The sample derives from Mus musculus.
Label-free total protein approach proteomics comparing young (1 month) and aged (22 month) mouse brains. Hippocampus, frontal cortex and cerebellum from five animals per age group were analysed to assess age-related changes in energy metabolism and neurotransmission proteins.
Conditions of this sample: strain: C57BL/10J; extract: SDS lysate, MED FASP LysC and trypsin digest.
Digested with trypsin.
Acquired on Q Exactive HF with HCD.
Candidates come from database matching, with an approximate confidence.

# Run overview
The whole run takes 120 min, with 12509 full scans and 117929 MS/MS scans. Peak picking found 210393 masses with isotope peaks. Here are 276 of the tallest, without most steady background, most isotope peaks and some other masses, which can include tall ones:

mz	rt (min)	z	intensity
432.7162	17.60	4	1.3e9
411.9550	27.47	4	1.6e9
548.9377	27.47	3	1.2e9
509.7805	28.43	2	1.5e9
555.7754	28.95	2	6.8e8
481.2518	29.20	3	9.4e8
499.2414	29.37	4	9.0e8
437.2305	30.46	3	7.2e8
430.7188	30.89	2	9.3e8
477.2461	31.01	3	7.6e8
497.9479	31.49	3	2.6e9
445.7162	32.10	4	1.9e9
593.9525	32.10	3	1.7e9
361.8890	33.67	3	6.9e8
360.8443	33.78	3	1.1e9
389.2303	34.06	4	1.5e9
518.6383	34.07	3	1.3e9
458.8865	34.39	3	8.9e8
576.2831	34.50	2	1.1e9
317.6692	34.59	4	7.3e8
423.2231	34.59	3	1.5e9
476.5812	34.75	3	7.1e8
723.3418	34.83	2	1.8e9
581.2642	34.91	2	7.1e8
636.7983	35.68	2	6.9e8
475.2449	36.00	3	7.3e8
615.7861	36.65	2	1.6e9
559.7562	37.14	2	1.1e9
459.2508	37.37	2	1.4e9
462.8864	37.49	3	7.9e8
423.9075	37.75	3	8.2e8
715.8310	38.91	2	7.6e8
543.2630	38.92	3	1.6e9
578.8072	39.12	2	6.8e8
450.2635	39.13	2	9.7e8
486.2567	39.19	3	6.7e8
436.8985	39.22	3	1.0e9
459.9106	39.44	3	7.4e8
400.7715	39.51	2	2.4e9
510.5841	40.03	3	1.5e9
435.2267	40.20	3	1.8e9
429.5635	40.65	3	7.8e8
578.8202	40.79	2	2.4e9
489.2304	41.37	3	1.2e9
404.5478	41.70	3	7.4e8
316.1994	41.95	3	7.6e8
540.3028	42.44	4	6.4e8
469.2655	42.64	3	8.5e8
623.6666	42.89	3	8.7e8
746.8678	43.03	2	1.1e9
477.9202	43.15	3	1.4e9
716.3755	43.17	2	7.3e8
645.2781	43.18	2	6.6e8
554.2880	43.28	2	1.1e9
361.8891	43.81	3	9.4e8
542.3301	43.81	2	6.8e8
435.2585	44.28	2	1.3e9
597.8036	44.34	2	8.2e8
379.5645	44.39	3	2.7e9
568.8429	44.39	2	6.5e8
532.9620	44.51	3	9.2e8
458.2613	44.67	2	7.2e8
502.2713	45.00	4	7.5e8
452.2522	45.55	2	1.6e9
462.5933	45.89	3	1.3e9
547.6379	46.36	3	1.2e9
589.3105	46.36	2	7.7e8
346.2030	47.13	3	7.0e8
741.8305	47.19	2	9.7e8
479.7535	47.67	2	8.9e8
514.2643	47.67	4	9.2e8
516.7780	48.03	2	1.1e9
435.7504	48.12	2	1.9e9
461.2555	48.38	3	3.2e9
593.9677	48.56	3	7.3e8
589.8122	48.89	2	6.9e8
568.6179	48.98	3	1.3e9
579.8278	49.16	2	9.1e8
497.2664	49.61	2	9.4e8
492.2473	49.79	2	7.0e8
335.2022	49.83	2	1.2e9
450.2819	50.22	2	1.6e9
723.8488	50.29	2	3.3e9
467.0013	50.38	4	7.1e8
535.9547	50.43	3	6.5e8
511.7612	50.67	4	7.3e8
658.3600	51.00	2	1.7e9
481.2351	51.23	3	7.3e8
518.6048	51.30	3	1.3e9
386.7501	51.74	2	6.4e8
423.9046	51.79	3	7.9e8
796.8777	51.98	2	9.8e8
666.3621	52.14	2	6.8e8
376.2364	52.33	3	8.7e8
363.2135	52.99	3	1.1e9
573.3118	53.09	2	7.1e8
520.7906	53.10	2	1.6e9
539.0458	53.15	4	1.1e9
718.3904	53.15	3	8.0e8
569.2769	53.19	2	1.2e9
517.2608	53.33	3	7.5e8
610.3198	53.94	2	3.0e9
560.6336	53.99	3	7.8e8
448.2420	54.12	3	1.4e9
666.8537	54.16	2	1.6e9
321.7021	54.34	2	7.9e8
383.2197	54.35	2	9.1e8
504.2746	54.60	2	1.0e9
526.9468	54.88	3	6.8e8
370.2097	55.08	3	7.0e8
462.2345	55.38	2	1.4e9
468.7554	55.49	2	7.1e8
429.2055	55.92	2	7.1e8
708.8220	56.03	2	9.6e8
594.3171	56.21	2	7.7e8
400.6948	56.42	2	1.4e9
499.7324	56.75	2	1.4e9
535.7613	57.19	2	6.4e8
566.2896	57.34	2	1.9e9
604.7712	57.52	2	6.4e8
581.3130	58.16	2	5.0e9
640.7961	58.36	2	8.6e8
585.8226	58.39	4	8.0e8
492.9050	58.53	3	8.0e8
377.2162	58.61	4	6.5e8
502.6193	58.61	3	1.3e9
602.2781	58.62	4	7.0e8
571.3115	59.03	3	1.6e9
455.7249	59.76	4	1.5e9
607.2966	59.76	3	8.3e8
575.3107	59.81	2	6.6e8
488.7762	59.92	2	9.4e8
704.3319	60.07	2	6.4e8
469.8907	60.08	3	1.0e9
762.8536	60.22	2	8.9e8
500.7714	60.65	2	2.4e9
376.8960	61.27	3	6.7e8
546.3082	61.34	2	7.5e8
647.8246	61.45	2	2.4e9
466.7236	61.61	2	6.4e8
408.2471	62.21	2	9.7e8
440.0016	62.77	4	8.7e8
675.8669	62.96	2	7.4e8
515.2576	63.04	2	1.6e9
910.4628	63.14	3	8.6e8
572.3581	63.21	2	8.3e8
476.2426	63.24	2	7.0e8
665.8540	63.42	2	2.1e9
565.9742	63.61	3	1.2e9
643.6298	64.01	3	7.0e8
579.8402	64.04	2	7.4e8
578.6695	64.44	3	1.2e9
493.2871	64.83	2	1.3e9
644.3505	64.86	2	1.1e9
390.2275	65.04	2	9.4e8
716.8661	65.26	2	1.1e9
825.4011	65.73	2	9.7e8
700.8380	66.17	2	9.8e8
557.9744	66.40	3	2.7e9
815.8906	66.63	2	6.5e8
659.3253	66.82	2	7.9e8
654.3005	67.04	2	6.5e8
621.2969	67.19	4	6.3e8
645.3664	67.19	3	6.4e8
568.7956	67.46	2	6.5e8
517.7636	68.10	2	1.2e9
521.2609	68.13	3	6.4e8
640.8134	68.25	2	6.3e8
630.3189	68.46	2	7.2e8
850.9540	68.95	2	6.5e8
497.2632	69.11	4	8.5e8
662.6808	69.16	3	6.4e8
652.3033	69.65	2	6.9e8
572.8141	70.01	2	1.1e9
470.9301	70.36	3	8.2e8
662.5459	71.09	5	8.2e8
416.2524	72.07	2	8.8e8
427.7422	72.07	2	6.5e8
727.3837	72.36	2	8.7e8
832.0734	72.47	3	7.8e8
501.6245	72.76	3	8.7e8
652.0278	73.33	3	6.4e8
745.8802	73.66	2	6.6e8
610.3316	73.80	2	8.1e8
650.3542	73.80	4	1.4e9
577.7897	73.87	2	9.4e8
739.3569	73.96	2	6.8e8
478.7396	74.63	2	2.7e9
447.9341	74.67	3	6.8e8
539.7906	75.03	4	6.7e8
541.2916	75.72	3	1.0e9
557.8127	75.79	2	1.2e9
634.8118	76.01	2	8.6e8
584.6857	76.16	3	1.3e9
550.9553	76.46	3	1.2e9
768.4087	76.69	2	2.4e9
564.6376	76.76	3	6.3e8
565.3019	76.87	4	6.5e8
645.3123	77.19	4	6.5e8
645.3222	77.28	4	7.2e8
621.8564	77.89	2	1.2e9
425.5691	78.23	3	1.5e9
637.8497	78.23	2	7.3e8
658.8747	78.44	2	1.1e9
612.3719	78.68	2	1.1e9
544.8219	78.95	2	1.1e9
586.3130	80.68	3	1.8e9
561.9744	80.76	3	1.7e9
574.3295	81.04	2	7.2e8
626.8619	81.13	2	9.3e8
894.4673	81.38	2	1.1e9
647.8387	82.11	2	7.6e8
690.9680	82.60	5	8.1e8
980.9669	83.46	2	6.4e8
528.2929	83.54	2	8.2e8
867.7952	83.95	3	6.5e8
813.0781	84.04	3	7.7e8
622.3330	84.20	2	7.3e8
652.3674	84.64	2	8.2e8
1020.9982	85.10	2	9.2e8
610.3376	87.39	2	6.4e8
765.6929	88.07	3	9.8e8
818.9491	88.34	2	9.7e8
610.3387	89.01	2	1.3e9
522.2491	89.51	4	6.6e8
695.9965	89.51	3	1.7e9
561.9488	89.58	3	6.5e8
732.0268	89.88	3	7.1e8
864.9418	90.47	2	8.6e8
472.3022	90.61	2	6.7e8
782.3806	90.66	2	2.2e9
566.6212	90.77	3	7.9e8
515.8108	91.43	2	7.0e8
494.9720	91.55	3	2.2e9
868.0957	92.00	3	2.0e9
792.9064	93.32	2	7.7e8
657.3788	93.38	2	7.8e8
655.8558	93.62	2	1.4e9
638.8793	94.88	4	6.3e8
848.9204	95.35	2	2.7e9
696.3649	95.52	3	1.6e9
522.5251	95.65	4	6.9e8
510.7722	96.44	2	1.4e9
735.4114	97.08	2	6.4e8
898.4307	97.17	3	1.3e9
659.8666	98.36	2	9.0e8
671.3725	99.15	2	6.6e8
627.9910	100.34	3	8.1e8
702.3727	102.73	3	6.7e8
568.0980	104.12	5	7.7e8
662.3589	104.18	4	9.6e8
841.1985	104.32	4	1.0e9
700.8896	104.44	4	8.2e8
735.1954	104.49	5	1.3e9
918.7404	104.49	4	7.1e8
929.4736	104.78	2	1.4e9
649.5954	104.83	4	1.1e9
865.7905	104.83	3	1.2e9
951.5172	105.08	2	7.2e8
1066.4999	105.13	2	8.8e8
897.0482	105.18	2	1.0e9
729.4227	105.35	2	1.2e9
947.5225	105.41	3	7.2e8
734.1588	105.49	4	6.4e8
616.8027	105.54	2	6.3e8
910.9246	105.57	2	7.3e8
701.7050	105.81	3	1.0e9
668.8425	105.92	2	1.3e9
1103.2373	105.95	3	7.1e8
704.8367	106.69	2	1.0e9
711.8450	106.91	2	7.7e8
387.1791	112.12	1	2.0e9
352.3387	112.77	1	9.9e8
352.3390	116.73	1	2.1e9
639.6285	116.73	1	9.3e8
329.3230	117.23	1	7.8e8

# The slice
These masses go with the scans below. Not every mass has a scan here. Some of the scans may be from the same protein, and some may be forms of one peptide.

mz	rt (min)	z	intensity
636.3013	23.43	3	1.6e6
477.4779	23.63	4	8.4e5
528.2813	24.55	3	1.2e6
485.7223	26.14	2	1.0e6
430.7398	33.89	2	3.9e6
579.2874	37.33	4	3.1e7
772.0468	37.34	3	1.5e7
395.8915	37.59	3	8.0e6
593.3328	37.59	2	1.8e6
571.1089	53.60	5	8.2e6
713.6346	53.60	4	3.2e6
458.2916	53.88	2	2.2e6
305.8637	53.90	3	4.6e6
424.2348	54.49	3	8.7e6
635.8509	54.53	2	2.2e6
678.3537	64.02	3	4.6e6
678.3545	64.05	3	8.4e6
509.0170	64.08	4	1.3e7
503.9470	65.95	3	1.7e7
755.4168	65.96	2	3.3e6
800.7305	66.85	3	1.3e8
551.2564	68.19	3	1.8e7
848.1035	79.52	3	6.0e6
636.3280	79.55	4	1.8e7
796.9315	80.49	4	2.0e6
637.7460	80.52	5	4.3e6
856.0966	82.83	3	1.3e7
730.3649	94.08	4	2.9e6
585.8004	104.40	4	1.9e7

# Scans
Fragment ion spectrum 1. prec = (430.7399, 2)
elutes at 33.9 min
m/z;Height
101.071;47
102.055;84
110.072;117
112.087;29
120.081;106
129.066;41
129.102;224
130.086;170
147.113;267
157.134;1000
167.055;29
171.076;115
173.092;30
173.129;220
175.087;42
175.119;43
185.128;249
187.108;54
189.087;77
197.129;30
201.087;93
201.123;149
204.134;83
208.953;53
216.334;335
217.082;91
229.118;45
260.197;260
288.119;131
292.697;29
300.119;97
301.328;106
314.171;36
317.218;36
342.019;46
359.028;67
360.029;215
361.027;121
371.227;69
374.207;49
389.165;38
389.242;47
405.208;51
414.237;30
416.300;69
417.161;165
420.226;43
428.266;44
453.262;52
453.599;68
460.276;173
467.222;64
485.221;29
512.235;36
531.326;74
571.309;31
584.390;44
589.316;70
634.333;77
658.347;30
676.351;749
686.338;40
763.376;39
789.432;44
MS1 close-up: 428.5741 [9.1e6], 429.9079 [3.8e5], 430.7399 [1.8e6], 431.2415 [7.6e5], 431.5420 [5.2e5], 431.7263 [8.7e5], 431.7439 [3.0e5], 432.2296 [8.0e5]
Fragment annotation:
- 147.113: y1
- 260.197: y2
- 389.242: y3
- 460.276: y4
- 589.316: y5
- 676.351: y6
- 789.432: y7
- 185.128: b2
- 129.102: y1-H2O
- 130.086: y1-NH3
- 371.227: y3-H2O
- 571.309: y5-H2O
- 157.134: a2
- 173.092: internal-EA-CO
- 173.129: internal-LS-CO
- 189.087: internal-SE-CO
- 201.087: internal-EA
- 201.123: internal-LS
- 217.082: internal-SE
- 288.119: internal-SEA
- 314.171: internal-AEL
- 417.161: internal-SEAE
- 102.055: Imm-E
Suggested sequence: ALSEAELK
Est. probability: 0.99
Alternatives: none in contention

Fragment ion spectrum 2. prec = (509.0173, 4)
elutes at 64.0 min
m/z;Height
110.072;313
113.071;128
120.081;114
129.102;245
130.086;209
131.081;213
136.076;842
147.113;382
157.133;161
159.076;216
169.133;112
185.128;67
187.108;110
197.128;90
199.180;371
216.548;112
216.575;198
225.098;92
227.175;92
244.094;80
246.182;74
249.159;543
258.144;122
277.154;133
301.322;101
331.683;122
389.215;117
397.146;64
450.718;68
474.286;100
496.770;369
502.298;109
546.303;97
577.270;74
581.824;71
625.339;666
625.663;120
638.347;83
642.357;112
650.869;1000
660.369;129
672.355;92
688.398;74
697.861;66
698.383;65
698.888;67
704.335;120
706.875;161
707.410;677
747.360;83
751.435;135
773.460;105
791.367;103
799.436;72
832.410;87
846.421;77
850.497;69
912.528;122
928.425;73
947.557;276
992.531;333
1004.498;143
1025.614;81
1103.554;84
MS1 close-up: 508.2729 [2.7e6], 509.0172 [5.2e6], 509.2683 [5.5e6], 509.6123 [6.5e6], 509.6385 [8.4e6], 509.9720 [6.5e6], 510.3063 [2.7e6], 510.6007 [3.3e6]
Fragment annotation:
- 147.113: y1
- 638.347: y5
- 751.435: y6
- 850.497: y7
- 947.557: y8
- 474.286: y8 2+
- 672.355: y12 2+
- 625.663: y16 3+
- 159.076: b2
- 577.270: b5
- 129.102: y1-H2O
- 130.086: y1-NH3
- 131.081: a2
- 397.146: internal-GDSH
- 110.072: Imm-H
- 120.081: Imm-F
- 136.076: Imm-Y
Suggested sequence: GTFRDLGDSHPVLYQSLK
Est. probability: 0.90
Alternatives: none in contention

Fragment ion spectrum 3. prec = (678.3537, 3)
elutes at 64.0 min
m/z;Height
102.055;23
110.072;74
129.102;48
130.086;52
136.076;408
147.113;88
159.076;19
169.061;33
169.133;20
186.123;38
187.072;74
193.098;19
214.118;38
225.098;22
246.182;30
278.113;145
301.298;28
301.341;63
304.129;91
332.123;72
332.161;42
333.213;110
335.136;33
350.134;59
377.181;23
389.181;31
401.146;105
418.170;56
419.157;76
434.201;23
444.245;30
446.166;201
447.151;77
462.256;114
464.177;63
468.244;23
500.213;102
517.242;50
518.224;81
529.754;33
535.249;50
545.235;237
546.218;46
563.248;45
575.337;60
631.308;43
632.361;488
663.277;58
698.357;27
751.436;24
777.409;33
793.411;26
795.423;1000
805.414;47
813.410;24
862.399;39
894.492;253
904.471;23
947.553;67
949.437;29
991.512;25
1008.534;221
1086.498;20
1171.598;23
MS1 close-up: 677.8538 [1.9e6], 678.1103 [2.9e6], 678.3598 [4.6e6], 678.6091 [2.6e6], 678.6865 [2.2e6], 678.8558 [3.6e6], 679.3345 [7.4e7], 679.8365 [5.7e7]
Same neutral mass as scan 2, at another charge and at about the same time. Shared peaks include that scan's b2, y1, y6 and y8.
Fragment annotation:
- 147.113: y1
- 751.436: y6
- 947.553: y8
- 159.076: b2
- 862.399: b8
- 949.437: b9
- 1086.498: b10
- 698.357: b13 2+
- 129.102: y1-H2O
- 130.086: y1-NH3
- 777.409: y14-H2O 2+
- 110.072: Imm-H
- 136.076: Imm-Y
Suggested sequence: GTFRDLGDSHPVLYQSLK
Est. probability: 0.90
Alternatives: none in contention
Likely interfering peptide: EGYNVYGIESVK/2 at m/z 679.33, with b2 187.072, y2 246.182, y3 333.213, b3 350.134, y4 462.256, b4 464.177, b5 563.248, y5 575.337, y6 632.361, y7 795.423, y8 894.492, y9 1008.534, y10 1171.598

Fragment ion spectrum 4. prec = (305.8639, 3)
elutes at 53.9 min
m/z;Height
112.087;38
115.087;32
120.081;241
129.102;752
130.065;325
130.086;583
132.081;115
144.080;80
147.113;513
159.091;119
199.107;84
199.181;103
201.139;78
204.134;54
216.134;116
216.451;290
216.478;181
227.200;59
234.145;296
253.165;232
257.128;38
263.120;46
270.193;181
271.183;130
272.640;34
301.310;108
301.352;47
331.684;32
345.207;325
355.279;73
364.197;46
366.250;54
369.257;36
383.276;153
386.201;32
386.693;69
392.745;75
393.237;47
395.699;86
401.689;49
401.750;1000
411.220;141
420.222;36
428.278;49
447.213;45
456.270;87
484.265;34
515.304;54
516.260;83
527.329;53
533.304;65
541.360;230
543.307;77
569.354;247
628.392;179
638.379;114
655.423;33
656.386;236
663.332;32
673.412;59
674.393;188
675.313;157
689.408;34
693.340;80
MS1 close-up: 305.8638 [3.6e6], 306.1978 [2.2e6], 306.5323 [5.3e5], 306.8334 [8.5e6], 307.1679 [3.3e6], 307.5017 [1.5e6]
Fragment annotation:
- 147.113: y1
- 234.145: y2
- 420.222: y3
- 533.304: y4
- 689.408: y5
- 345.207: y5 2+
- 401.750: y6 2+
- 383.276: b3
- 129.102: y1-H2O
- 130.086: y1-NH3
- 216.134: y2-H2O
- 392.745: y6-H2O 2+
- 393.237: y6-NH3 2+
- 366.250: b3-NH3
- 199.181: a2
- 355.279: a3
- 456.270: internal-RLW
- 543.307: internal-RLWS
- 569.354: internal-IRLW
- 112.087: Imm-R-NH3
- 159.091: Imm-W
Suggested sequence: LIRLWSK
Est. probability: 0.99
Alternatives: none in contention

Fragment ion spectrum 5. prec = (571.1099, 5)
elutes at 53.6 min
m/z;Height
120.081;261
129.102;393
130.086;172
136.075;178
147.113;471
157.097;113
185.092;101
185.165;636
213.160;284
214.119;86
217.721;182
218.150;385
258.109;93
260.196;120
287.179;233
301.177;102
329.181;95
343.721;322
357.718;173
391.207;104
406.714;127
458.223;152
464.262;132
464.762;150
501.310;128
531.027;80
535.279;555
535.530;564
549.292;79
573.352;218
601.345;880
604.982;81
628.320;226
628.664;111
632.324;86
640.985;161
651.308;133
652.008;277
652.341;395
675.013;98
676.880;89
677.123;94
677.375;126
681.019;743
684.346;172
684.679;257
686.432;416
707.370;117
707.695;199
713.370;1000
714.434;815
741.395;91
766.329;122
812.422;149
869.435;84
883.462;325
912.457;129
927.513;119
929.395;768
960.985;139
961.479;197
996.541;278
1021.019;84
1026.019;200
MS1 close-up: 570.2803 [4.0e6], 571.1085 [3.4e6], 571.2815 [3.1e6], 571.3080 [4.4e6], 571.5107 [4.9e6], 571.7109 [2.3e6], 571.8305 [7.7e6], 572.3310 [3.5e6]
Fragment annotation:
- 147.113: y1
- 218.150: y2
- 741.395: y6
- 549.292: y9 2+
- 652.008: y17 3+
- 1021.019: y18 2+
- 681.019: y18 3+
- 713.370: y19 3+
- 391.207: b3
- 601.345: b5
- 301.177: b5 2+
- 714.434: b6
- 357.718: b6 2+
- 628.664: b17 3+
- 129.102: y1-H2O
- 130.086: y1-NH3
- 329.181: y3-H2O
- 573.352: a5
- 686.432: a6
- 458.223: internal-LSQE
- 120.081: Imm-F
- 652.341: y17 3+ M+1
Suggested sequence: FSRPLLPSAATRLSQEEQVRTHEAK
Est. probability: 0.90
Alternatives: none in contention

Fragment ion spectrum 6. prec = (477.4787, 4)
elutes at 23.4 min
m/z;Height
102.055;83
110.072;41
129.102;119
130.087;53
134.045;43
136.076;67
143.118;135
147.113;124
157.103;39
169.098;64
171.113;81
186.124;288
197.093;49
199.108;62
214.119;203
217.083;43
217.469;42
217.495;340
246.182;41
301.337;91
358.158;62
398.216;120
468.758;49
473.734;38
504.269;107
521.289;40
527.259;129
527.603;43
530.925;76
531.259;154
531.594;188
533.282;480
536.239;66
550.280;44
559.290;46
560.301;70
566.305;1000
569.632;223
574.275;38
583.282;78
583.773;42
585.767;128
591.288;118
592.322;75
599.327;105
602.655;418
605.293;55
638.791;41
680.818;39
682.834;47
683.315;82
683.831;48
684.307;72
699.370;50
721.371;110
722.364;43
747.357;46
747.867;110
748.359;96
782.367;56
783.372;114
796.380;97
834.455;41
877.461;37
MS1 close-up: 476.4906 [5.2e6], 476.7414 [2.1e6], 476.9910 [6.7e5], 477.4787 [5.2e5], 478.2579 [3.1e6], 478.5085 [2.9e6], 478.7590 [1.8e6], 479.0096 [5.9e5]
Fragment annotation:
- 147.113: y1
- 521.289: y4
- 592.322: y5
- 721.371: y6
- 834.455: y7
- 583.282: y10 2+
- 398.216: b4
- 527.259: b5
- 129.102: y1-H2O
- 130.087: y1-NH3
- 574.275: y10-H2O 2+
- 638.791: y11-NH3 2+
- 102.055: Imm-E
Suggested sequence: RSPGESQSEDIEASRMK
Est. probability: 0.99
Alternatives: none in contention

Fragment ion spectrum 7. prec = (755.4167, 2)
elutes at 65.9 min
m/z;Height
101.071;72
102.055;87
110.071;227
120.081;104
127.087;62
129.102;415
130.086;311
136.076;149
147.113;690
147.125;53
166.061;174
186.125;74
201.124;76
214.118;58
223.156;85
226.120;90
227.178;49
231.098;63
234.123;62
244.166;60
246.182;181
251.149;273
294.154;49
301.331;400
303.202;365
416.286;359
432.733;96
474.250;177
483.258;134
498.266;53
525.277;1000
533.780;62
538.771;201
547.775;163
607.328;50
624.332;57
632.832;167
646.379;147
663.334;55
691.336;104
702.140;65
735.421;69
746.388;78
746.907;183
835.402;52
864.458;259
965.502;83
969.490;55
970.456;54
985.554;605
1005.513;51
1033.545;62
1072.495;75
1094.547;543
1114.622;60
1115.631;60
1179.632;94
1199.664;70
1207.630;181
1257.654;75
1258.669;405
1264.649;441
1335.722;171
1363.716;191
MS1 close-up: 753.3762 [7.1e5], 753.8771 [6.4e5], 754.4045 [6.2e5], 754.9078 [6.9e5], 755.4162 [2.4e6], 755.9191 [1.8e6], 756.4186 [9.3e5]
Fragment annotation:
- 147.113: y1
- 246.182: y2
- 303.202: y3
- 416.286: y4
- 646.379: y6
- 985.554: y9
- 1199.664: y11
- 525.277: b5
- 735.421: b7
- 864.458: b8
- 432.733: b8 2+
- 965.502: b9
- 483.258: b9 2+
- 1094.547: b10
- 547.775: b10 2+
- 1207.630: b11
- 1264.649: b12
- 632.832: b12 2+
- 1363.716: b13
- 129.102: y1-H2O
- 130.086: y1-NH3
- 294.154: b3-NH3
- 474.250: b9-H2O 2+
- 538.771: b10-H2O 2+
- 127.087: a2
- 1179.632: a11
- 1335.722: a13
- 746.907: precursor-NH3 2+
- 231.098: internal-ET
- 102.055: Imm-E
Suggested sequence: GPRVDPLETELGVK
Est. probability: 0.99
Alternatives: none in contention

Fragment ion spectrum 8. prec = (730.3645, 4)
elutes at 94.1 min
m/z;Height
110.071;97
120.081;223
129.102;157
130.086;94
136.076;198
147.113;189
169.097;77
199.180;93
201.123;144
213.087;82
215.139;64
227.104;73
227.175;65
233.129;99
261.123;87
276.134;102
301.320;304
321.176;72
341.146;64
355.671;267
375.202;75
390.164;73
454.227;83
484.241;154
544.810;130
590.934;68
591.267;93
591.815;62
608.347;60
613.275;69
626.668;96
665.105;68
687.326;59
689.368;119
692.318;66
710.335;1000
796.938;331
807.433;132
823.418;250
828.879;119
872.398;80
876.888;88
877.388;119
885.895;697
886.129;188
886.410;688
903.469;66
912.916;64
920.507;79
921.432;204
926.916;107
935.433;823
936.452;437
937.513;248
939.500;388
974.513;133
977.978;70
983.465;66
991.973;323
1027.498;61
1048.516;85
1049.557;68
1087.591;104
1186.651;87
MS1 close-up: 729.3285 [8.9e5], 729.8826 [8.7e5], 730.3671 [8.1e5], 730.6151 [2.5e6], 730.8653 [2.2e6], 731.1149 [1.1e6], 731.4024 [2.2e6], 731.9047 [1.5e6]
Fragment annotation:
- 147.113: y1
- 321.176: y3
- 484.241: y4
- 613.275: y5
- 710.335: y6
- 355.671: y6 2+
- 823.418: y7
- 828.879: b15 2+
- 885.895: b16 2+
- 590.934: b16 3+
- 935.433: b17 2+
- 991.973: b18 2+
- 1048.516: b19 2+
- 129.102: y1-H2O
- 130.086: y1-NH3
- 692.318: y6-H2O
- 876.888: b16-H2O 2+
- 877.388: b16-NH3 2+
- 926.916: b17-NH3 2+
- 983.465: b18-NH3 2+
- 199.180: internal-LL-CO
- 213.087: internal-PD
- 227.104: internal-PE
- 227.175: internal-LL
- 390.164: internal-PEY
- 110.071: Imm-H
- 120.081: Imm-F
- 136.076: Imm-Y
- 591.267: b16 3+ M+1
Suggested sequence: NGPDTERLPTSHTCFNVLLLPEYSSK
Est. probability: 0.90
Alternatives: none in contention

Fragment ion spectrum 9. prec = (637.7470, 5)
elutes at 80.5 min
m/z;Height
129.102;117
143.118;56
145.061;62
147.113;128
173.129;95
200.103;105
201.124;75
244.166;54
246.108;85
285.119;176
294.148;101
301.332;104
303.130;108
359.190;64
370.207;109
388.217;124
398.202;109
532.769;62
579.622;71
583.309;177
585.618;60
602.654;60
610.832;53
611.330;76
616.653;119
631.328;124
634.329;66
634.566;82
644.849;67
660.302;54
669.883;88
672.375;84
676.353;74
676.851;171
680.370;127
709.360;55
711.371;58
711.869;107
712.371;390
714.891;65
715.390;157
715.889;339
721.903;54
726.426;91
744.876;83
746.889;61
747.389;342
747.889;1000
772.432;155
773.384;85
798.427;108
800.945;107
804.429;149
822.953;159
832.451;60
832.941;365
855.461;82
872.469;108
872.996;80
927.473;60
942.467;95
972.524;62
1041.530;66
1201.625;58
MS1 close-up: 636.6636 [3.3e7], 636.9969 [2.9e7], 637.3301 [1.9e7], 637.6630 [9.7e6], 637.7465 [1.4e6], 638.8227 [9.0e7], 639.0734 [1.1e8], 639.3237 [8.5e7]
Fragment annotation:
- 147.113: y1
- 672.375: y12 2+
- 721.903: y13 2+
- 772.432: y14 2+
- 822.953: y15 2+
- 972.524: b8
- 129.102: y1-H2O
- 711.371: b6-NH3
- 712.371: b13-H2O 2+
Suggested sequence: IELDRTIMPDGTVVTTVTTVQSRPRVDGK
Est. probability: 0.60
Alternatives: none in contention
Likely interfering peptide: GRIAVGSDADVVIWDPDK/3 at m/z 638.33, with y3 359.190, y5 660.302, y6 773.384, b10 942.467, b11 1041.530

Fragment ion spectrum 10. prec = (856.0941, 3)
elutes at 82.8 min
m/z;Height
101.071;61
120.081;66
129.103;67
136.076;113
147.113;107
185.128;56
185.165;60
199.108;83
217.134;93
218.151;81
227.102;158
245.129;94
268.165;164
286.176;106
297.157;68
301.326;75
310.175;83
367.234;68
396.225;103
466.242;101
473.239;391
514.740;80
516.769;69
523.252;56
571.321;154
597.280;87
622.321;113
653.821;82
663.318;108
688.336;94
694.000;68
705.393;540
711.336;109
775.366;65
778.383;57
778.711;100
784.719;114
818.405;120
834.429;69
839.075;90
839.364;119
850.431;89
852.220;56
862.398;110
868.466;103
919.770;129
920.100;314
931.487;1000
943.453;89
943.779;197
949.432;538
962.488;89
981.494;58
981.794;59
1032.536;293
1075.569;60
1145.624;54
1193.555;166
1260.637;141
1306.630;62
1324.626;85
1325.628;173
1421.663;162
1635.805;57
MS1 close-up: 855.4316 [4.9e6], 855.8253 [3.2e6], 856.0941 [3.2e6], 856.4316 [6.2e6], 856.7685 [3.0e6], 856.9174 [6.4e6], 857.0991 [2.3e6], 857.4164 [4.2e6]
Fragment annotation:
- 147.113: y1
- 310.175: y2
- 705.393: y7
- 834.429: y8
- 931.487: y9
- 466.242: y9 2+
- 1032.536: y10
- 516.769: y10 2+
- 1145.624: y11
- 1260.637: y12
- 688.336: b8
- 775.366: b9
- 862.398: b10
- 949.432: b11
- 1193.555: b13
- 597.280: b13 2+
- 1306.630: b14
- 653.821: b14 2+
- 1421.663: b15
- 711.336: b15 2+
- 1635.805: b17
- 818.405: b17 2+
- 129.103: y1-H2O
- 120.081: b2-NH3 2+
- 514.740: b12-H2O 2+
- 199.108: internal-TP
- 217.134: internal-PF-CO
- 227.102: internal-PE
- 245.129: internal-PF
- 297.157: internal-PGAA
- 396.225: internal-PGAAV
- 473.239: internal-PFLD
- 523.252: internal-PEPGAA
- 136.076: Imm-Y
Suggested sequence: RVSGGSGSSSSPFLDLTPEPGAAVYK
Est. probability: 0.99
Alternatives: none in contention

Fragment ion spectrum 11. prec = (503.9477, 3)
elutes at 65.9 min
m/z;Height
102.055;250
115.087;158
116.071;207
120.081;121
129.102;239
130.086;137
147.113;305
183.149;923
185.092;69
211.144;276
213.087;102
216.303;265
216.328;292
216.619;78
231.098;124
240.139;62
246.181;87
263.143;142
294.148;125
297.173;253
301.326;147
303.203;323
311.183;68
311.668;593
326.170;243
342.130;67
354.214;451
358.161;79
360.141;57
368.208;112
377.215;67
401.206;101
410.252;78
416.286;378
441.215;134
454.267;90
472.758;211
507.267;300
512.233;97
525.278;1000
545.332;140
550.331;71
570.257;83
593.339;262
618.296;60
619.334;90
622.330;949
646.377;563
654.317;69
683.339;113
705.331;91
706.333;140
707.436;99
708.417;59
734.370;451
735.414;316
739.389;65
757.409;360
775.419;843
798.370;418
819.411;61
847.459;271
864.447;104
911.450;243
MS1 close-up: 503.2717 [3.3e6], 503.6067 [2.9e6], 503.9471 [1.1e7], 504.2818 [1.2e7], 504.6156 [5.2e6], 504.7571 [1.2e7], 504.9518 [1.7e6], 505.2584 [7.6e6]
Same neutral mass as scan 7, in a different charge state and at about the same time. Shared peaks include that scan's b5, b7, y1, y2, y3, y4 and y6.
Fragment annotation:
- 147.113: y1
- 246.181: y2
- 303.203: y3
- 416.286: y4
- 545.332: y5
- 646.377: y6
- 775.419: y7
- 311.183: b3
- 410.252: b4
- 525.278: b5
- 263.143: b5 2+
- 622.330: b6
- 311.668: b6 2+
- 735.414: b7
- 368.208: b7 2+
- 129.102: y1-H2O
- 130.086: y1-NH3
- 757.409: y7-H2O
- 507.267: b5-H2O
- 183.149: internal-PL-CO
- 185.092: internal-DP-CO
- 211.144: internal-PL
- 213.087: internal-DP
- 231.098: internal-ET
- 326.170: internal-DPL
- 342.130: internal-ETE-H2O
- 360.141: internal-ETE
- 401.206: internal-TELG
- 102.055: Imm-E
Suggested sequence: GPRVDPLETELGVK
Est. probability: 0.99
Alternatives: none in contention

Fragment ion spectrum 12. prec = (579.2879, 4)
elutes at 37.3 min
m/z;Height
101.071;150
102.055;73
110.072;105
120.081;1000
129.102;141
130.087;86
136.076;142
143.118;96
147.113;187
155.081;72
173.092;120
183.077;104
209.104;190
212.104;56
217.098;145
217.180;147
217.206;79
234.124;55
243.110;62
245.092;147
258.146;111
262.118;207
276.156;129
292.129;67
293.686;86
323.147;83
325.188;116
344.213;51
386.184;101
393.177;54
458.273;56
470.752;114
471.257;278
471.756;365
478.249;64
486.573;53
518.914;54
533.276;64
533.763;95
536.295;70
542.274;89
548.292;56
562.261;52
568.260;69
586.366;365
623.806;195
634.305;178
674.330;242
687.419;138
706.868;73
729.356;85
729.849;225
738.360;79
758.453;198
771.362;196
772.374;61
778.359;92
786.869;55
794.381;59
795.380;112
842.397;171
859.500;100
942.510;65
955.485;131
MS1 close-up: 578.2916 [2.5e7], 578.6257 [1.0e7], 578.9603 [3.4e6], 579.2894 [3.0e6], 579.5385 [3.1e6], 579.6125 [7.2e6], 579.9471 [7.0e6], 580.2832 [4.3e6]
Fragment annotation:
- 147.113: y1
- 586.366: y5
- 293.686: y5 2+
- 687.419: y6
- 344.213: y6 2+
- 758.453: y7
- 859.500: y8
- 129.102: y1-H2O
- 130.087: y1-NH3
- 183.077: b2-H2O
- 568.260: b11-H2O 2+
- 102.055: a1
- 173.092: a2
- 101.071: Imm-Q
- 110.072: Imm-H
Suggested sequence: EAGLSQSHDDLSNTTATPSVRK
Est. probability: 0.60
Alternatives: none in contention
Likely interfering peptide: FNQTYQLAHGTAEEK/3 at m/z 579.61, with b2 262.118, y2 276.156, y6 634.305, y7 771.362, y8 842.397, y9 955.485

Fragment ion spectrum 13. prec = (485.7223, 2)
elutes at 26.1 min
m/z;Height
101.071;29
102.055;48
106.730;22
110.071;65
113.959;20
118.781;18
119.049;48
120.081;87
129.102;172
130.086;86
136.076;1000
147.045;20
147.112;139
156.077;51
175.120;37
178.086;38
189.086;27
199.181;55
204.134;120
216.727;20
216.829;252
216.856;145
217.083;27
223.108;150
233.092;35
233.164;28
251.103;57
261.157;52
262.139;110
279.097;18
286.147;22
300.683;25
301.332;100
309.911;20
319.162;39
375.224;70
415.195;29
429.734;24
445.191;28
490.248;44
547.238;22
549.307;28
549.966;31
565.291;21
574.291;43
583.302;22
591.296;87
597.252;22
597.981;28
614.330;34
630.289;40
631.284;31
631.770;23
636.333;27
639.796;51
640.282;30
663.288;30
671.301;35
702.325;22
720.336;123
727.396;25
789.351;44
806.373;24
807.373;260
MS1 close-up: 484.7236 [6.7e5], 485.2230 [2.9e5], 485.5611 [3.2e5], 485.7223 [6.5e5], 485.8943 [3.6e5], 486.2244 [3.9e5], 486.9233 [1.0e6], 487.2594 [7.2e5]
Fragment annotation:
- 147.112: y1
- 262.139: y2
- 375.224: y3
- 490.248: y4
- 591.296: y5
- 720.336: y6
- 807.373: y7
- 251.103: b2
- 129.102: y1-H2O
- 130.086: y1-NH3
- 702.325: y6-H2O
- 789.351: y7-H2O
- 233.092: b2-H2O
- 223.108: a2
- 189.086: internal-SE-CO
- 217.083: internal-SE
- 445.191: internal-TDLD
- 102.055: Imm-E
- 136.076: Imm-Y
Suggested sequence: YSETDLDK
Est. probability: 0.99
Alternatives: none in contention

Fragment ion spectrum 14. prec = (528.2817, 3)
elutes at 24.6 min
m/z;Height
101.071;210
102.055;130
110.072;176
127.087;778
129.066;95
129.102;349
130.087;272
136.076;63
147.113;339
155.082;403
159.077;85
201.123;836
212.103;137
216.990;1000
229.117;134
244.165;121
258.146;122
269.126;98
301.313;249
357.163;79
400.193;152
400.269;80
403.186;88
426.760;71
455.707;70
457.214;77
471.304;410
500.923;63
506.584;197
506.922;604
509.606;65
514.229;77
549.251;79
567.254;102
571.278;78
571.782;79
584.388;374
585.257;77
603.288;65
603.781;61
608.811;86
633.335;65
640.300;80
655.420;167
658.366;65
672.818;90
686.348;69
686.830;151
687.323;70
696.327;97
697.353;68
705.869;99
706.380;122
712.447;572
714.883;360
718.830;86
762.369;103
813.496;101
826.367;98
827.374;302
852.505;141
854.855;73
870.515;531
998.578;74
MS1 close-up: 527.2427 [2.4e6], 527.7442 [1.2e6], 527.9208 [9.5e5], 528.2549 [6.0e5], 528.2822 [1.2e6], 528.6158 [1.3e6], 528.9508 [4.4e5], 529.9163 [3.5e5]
Fragment annotation:
- 147.113: y1
- 244.165: y2
- 400.269: y3
- 471.304: y4
- 584.388: y5
- 655.420: y6
- 712.447: y7
- 813.496: y8
- 870.515: y9
- 998.578: y10
- 714.883: y16 2+
- 155.082: b2
- 212.103: b3
- 269.126: b4
- 514.229: b7
- 585.257: b8
- 129.102: y1-H2O
- 130.087: y1-NH3
- 852.505: y9-H2O
- 426.760: y9-H2O 2+
- 705.869: y16-H2O 2+
- 567.254: b8-H2O
- 127.087: a2
- 129.066: internal-GA
- 159.077: internal-GT
- 101.071: Imm-Q
Suggested sequence: GPGGGSTAQGTGALARPK
Est. probability: 0.99
Alternatives: none in contention

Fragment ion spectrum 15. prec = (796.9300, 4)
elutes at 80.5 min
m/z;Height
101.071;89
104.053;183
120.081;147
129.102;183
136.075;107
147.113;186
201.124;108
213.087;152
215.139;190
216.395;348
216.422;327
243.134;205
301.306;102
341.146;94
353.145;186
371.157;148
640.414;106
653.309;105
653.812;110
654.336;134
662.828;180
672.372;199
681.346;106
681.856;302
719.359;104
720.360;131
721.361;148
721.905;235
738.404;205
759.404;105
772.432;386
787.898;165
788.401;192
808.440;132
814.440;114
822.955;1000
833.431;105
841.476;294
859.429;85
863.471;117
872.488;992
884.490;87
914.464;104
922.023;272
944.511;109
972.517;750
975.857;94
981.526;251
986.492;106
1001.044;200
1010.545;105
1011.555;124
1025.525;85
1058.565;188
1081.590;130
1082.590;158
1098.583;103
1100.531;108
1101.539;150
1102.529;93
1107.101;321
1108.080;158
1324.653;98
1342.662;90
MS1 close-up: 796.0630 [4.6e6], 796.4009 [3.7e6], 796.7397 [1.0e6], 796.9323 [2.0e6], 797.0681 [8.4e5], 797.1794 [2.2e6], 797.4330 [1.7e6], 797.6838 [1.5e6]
Fragment annotation:
- 147.113: y1
- 672.372: y12 2+
- 721.905: y13 2+
- 772.432: y14 2+
- 822.955: y15 2+
- 872.488: y16 2+
- 922.023: y17 2+
- 1001.044: y19 2+
- 1058.565: y20 2+
- 1107.101: y21 2+
- 738.404: y21 3+
- 981.526: y27 3+
- 243.134: b2
- 841.476: b7
- 972.517: b8
- 1342.662: b12
- 129.102: y1-H2O
- 814.440: y15-NH3 2+
- 1098.583: y21-NH3 2+
- 1324.653: b12-H2O
- 662.828: b12-H2O 2+
- 215.139: a2
- 201.124: internal-TV
- 213.087: internal-PD
- 371.157: internal-PDGT
- 101.071: Imm-Q
- 104.053: Imm-M
Suggested sequence: IELDRTIMPDGTVVTTVTTVQSRPRVDGK
Est. probability: 0.90
Alternatives: none in contention

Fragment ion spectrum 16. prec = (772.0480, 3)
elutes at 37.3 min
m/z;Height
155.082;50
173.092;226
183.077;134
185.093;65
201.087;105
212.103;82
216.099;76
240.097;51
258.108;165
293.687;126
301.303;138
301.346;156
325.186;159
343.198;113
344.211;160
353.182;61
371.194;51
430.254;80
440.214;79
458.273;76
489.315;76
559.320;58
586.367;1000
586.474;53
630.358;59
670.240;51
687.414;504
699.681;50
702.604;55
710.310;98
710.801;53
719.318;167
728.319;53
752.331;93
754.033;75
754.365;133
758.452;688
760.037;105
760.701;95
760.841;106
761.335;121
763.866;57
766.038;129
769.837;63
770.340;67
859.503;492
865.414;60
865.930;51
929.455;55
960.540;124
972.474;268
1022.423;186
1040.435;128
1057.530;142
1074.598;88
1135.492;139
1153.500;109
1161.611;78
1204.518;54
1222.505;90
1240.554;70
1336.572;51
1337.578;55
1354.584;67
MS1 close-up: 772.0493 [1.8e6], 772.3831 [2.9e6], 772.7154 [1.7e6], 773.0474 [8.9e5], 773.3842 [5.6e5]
Fragment annotation:
- 489.315: y4
- 586.367: y5
- 293.687: y5 2+
- 687.414: y6
- 344.211: y6 2+
- 758.452: y7
- 859.503: y8
- 430.254: y8 2+
- 960.540: y9
- 1074.598: y10
- 1161.611: y11
- 972.474: y18 2+
- 1057.530: y20 2+
- 201.087: b2
- 258.108: b3
- 371.194: b4
- 1040.435: b10
- 1153.500: b11
- 1240.554: b12
- 1354.584: b13
- 728.319: b14 2+
- 183.077: b2-H2O
- 240.097: b3-H2O
- 353.182: b4-H2O
- 440.214: b5-H2O
- 1022.423: b10-H2O
- 1135.492: b11-H2O
- 1336.572: b13-H2O
- 1337.578: b13-NH3
- 719.318: b14-H2O 2+
- 769.837: b15-H2O 2+
- 770.340: b15-NH3 2+
- 173.092: a2
- 343.198: a4
- 766.038: precursor-H2O 3+
- 185.093: internal-PS
- 216.099: internal-SQ
Suggested sequence: EAGLSQSHDDLSNTTATPSVRK
Est. probability: 0.99
Alternatives: none in contention

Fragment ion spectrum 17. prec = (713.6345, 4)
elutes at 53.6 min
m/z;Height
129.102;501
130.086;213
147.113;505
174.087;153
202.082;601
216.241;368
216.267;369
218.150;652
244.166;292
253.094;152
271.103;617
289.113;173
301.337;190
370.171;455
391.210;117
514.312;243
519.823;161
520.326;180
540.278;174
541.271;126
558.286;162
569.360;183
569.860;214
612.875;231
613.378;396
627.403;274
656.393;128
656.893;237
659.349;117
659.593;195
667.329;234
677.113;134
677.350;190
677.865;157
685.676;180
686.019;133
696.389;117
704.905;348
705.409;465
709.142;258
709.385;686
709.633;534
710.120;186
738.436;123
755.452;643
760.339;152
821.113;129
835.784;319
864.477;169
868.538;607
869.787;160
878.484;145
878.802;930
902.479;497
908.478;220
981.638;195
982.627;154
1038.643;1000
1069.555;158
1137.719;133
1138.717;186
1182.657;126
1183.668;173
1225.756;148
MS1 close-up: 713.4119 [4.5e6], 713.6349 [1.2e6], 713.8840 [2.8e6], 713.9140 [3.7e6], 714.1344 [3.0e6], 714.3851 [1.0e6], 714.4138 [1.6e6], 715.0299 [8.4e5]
The same neutral mass as scan 5, at another charge and at about the same time. Shared peaks include that scan's b3, y1 and y2.
Fragment annotation:
- 147.113: y1
- 218.150: y2
- 1069.555: y19 2+
- 821.113: y22 3+
- 391.210: b3
- 835.784: b22 3+
- 878.802: b23 3+
- 902.479: b24 3+
- 129.102: y1-H2O
- 130.086: y1-NH3
- 709.385: precursor-NH3 4+
- 709.633: precursor-NH3 4+ M+1
Suggested sequence: FSRPLLPSAATRLSQEEQVRTHEAK
Est. probability: 0.90
Alternatives: none in contention
Likely interfering peptide: NSSVGLIQLNRPK/2 at m/z 713.41, with b2 202.082, y2 244.166, b3 289.113, y4 514.312, b6 558.286, y6 755.452, y7 868.538, y9 1038.643, y10 1137.719, b11 1182.657

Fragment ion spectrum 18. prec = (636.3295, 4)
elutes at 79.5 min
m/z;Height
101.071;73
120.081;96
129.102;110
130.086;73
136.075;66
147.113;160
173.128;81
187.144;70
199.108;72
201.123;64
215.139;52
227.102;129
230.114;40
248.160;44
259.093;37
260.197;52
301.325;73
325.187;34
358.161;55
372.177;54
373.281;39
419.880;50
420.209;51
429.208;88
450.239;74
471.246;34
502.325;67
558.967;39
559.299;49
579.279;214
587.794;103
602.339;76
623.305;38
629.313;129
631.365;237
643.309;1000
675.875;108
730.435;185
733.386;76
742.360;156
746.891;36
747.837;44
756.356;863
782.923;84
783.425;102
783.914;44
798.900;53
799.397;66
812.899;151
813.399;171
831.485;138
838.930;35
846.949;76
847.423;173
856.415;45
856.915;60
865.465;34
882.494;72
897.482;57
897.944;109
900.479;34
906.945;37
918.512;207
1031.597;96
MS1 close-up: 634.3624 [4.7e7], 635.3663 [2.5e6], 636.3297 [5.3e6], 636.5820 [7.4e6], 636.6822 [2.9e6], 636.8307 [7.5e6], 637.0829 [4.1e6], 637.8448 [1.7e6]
Fragment annotation:
- 147.113: y1
- 260.197: y2
- 373.281: y3
- 187.144: y3 2+
- 502.325: y4
- 631.365: y5
- 730.435: y6
- 831.485: y7
- 918.512: y8
- 1031.597: y9
- 450.239: b7 2+
- 579.279: b9 2+
- 643.309: b10 2+
- 429.208: b10 3+
- 756.356: b12 2+
- 812.899: b13 2+
- 856.415: b14 2+
- 906.945: b15 2+
- 799.397: b20 3+
- 129.102: y1-H2O
- 130.086: y1-NH3
- 325.187: b3-H2O
- 747.837: b12-NH3 2+
- 173.128: internal-LS-CO
- 199.108: internal-PE-CO
- 201.123: internal-LS
- 227.102: internal-PE
- 230.114: internal-QT
- 259.093: internal-EE
- 358.161: internal-VEE
- 372.177: internal-EEL
- 471.246: internal-VEEL
- 101.071: Imm-Q
- 813.399: b13 2+ M+1
- 856.915: b14 2+ M+1
Suggested sequence: LQTRERDEEQPELSTVEELIK
Est. probability: 0.98
Alternatives: none in contention

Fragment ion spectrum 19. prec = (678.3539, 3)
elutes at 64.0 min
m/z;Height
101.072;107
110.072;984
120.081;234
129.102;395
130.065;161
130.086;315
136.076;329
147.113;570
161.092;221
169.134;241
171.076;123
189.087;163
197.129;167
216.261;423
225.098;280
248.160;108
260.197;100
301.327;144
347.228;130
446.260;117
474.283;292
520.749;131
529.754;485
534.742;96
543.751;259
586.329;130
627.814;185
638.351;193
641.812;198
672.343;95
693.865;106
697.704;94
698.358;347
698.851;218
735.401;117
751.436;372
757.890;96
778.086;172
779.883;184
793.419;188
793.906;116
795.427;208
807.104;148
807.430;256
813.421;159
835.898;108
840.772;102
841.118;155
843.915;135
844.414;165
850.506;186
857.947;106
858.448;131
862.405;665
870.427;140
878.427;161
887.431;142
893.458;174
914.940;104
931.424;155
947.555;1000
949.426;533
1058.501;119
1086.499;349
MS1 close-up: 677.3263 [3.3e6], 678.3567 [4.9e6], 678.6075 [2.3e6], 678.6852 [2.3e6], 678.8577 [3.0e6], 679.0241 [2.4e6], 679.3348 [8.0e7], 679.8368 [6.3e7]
The same neutral mass as scan 2, in a different charge state and at about the same time. The peaks in common include scan 2's y1, y5, y6, y7, y8 and y8 2+.
Fragment annotation:
- 147.113: y1
- 260.197: y2
- 347.228: y3
- 638.351: y5
- 751.436: y6
- 850.506: y7
- 947.555: y8
- 474.283: y8 2+
- 586.329: y10 2+
- 862.405: b8
- 1086.499: b10
- 543.751: b10 2+
- 641.812: b12 2+
- 698.358: b13 2+
- 779.883: b14 2+
- 843.915: b15 2+
- 887.431: b16 2+
- 129.102: y1-H2O
- 130.086: y1-NH3
- 931.424: b9-H2O
- 534.742: b10-H2O 2+
- 878.427: b16-H2O 2+
- 1058.501: a10
- 169.134: internal-PV-CO
- 197.129: internal-PV
- 225.098: internal-SH
- 101.072: Imm-Q
- 110.072: Imm-H
- 120.081: Imm-F
- 136.076: Imm-Y
- 844.414: b15 2+ M+1
Suggested sequence: GTFRDLGDSHPVLYQSLK
Est. probability: 0.99
Alternatives: none in contention

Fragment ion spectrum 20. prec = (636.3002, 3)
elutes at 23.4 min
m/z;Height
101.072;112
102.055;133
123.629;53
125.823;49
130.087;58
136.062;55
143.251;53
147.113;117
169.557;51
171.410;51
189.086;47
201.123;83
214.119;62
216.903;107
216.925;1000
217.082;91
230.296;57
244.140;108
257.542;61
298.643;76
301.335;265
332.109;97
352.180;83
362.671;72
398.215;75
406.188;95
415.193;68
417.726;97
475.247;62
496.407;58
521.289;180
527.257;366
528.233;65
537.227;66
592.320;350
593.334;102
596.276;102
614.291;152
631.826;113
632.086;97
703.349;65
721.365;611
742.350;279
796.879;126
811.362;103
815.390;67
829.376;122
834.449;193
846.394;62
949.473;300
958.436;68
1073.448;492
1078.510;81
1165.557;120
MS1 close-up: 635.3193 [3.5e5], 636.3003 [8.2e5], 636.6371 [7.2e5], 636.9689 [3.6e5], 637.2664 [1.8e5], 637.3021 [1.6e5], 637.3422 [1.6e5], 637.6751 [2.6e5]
The same neutral mass as scan 6, at another charge and at about the same time. Recurring here: scan 6's b4, b5, y1, y4, y5, y6 and y7.
Fragment annotation:
- 147.113: y1
- 521.289: y4
- 592.320: y5
- 721.365: y6
- 834.449: y7
- 417.726: y7 2+
- 949.473: y8
- 475.247: y8 2+
- 1078.510: y9
- 1165.557: y10
- 244.140: b2
- 398.215: b4
- 527.257: b5
- 614.291: b6
- 742.350: b7
- 829.376: b8
- 415.193: b8 2+
- 958.436: b9
- 1073.448: b10
- 537.227: b10 2+
- 815.390: b15 2+
- 130.087: y1-NH3
- 703.349: y6-H2O
- 352.180: y6-H2O 2+
- 596.276: b6-H2O
- 298.643: b6-H2O 2+
- 362.671: b7-H2O 2+
- 811.362: b8-H2O
- 406.188: b8-H2O 2+
- 528.233: b10-H2O 2+
- 189.086: internal-ES-CO
- 217.082: internal-ES
- 332.109: internal-SED
- 101.072: Imm-Q
- 102.055: Imm-E
Suggested sequence: RSPGESQSEDIEASRMK
Est. probability: 0.99
Alternatives: none in contention

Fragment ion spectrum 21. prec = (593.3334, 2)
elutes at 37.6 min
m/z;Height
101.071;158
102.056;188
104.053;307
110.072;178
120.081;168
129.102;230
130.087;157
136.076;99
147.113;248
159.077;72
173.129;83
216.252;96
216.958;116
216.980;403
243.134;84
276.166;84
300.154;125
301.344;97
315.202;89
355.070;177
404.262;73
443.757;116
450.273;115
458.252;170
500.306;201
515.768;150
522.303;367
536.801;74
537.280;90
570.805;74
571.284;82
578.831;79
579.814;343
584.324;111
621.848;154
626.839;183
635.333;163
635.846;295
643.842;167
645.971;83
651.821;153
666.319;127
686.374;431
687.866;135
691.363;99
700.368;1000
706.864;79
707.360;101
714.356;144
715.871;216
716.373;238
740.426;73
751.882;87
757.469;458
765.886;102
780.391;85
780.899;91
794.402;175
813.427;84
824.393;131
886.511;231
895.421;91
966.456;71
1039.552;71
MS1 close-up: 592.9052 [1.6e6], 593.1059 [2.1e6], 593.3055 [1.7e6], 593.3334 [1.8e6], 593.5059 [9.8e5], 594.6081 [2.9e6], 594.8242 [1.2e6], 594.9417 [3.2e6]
Fragment annotation:
- 147.113: y1
- 757.469: y7
- 886.511: y8
- 443.757: y8 2+
- 500.306: y9 2+
- 300.154: b3
- 1039.552: b10
- 129.102: y1-H2O
- 130.087: y1-NH3
- 159.077: a2
- 584.324: precursor-H2O 2+
- 101.071: Imm-Q
- 102.056: Imm-E
Suggested sequence: ADLEAAQRLAK
Est. probability: 0.90
Alternatives: none in contention

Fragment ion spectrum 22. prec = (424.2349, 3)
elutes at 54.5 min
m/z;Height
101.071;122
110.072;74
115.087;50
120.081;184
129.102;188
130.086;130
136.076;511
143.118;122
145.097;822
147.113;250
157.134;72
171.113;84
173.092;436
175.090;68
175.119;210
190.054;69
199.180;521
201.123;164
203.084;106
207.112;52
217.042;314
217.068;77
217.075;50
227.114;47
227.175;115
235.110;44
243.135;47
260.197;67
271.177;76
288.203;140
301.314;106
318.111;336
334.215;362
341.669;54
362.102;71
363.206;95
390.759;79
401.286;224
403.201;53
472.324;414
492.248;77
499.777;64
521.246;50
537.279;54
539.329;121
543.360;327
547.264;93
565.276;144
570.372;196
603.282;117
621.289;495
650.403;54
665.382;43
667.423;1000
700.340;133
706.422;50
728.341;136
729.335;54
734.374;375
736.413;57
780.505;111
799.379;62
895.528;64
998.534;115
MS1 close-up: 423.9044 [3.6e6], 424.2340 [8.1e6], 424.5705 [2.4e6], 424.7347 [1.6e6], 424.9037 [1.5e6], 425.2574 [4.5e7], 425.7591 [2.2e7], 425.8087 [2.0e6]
Fragment annotation:
- 175.119: y1
- 288.203: y2
- 401.286: y3
- 472.324: y4
- 543.360: y5
- 706.422: y6
- 565.276: b5
- 728.341: b6
- 799.379: b7
- 492.248: b9 2+
- 271.177: y2-NH3
- 227.114: b2-NH3
- 547.264: b5-H2O
- 537.279: a5
- 700.340: a6
- 136.076: Imm-Y
Suggested sequence: SRYGTYAALLR
Est. probability: 0.99
Alternatives: none in contention
Likely interfering peptide: TAVCDIPPRGLK/3 at m/z 423.90, with y1 147.113, b2 173.092, y2 260.197, y5 570.372, b6 603.282, y6 667.423, y7 780.505

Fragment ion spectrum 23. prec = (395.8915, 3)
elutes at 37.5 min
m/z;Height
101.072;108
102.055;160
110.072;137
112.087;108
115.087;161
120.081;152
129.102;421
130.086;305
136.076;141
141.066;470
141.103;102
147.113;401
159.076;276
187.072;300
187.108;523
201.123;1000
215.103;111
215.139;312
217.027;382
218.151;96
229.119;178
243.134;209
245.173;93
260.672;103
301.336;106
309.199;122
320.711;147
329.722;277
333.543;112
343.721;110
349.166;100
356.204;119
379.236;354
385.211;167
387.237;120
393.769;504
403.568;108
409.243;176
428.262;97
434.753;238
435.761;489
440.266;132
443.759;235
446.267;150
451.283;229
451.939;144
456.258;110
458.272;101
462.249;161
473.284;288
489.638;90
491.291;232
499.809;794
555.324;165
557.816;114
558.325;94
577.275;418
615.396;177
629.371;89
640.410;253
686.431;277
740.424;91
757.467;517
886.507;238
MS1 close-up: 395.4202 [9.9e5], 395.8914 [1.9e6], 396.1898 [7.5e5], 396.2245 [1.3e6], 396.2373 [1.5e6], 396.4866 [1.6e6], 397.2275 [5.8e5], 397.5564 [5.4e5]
Same neutral mass as scan 21, at another charge and at about the same time. Recurring here: scan 21's y1, y7, y8 and y8 2+.
Fragment annotation:
- 147.113: y1
- 218.151: y2
- 615.396: y5
- 686.431: y6
- 343.721: y6 2+
- 757.467: y7
- 379.236: y7 2+
- 886.507: y8
- 443.759: y8 2+
- 557.816: y10 2+
- 187.072: b2
- 129.102: y1-H2O
- 130.086: y1-NH3
- 201.123: y2-NH3
- 434.753: y8-H2O 2+
- 491.291: y9-H2O 2+
- 159.076: a2
- 356.204: internal-AQR
- 385.211: internal-LEAA
- 101.072: Imm-Q
- 102.055: Imm-E
- 112.087: Imm-R-NH3
Suggested sequence: ADLEAAQRLAK
Est. probability: 0.99
Alternatives: none in contention

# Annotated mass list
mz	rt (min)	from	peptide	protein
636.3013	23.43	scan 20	RSPGESQSEDIEASRMK	Ube3a
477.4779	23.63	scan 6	RSPGESQSEDIEASRMK	Ube3a
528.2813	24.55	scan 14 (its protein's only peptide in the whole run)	GPGGGSTAQGTGALARPK	Npcd (rests on one peptide)
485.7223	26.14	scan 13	YSETDLDK	Psd
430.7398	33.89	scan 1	ALSEAELK	Psd
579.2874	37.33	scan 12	EAGLSQSHDDLSNTTATPSVRK (uncertain)	C2cd2l, if the peptide is right
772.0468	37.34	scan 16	EAGLSQSHDDLSNTTATPSVRK	C2cd2l
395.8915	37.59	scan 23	ADLEAAQRLAK	Psd
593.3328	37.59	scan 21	ADLEAAQRLAK	Psd
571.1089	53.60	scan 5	FSRPLLPSAATRLSQEEQVRTHEAK	Psd
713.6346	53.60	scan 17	FSRPLLPSAATRLSQEEQVRTHEAK	Psd
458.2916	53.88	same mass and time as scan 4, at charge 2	LIRLWSK	Ube3a
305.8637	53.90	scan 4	LIRLWSK	Ube3a
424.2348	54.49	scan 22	SRYGTYAALLR	Psd
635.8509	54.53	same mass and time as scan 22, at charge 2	SRYGTYAALLR	Psd
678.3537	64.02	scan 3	GTFRDLGDSHPVLYQSLK	Ube3a
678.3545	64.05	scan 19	GTFRDLGDSHPVLYQSLK	Ube3a
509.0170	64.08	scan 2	GTFRDLGDSHPVLYQSLK	Ube3a
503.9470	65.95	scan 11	GPRVDPLETELGVK	Ube3a
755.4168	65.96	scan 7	GPRVDPLETELGVK	Ube3a
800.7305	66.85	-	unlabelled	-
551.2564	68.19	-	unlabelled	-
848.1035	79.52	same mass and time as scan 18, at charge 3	LQTRERDEEQPELSTVEELIK	C2cd2l
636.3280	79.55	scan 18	LQTRERDEEQPELSTVEELIK	C2cd2l
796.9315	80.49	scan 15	IELDRTIMPDGTVVTTVTTVQSRPRVDGK	C2cd2l
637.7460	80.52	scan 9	IELDRTIMPDGTVVTTVTTVQSRPRVDGK (uncertain)	C2cd2l, if the peptide is right
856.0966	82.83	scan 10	RVSGGSGSSSSPFLDLTPEPGAAVYK	Psd
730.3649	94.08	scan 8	NGPDTERLPTSHTCFNVLLLPEYSSK	Ube3a
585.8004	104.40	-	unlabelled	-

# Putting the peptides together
- Scans 1, 5, 10, 13, 17, 21, 22 and 23: 6 peptides of PH and SEC7 domain-containing protein 1 (Psd, Q5DTT2). These scans cover residues 282-289, 553-563, 734-759, 807-814, 886-910 and 950-960 of its 1024 residues.
- Scans 2, 3, 4, 6, 7, 8, 11, 19 and 20: 5 peptides of Ubiquitin-protein ligase E3A (Ube3a, O08759). These scans cover residues 7-23, 319-325, 417-430, 641-658 and 825-850 of its 870 residues.
- Scans 15, 16 and 18: 3 peptides of Phospholipid transfer protein C2CD2L (C2cd2l, Q80X80). These scans cover residues 223-243, 433-461 and 656-677 of its 706 residues. Scans 9 and 12 may belong here too.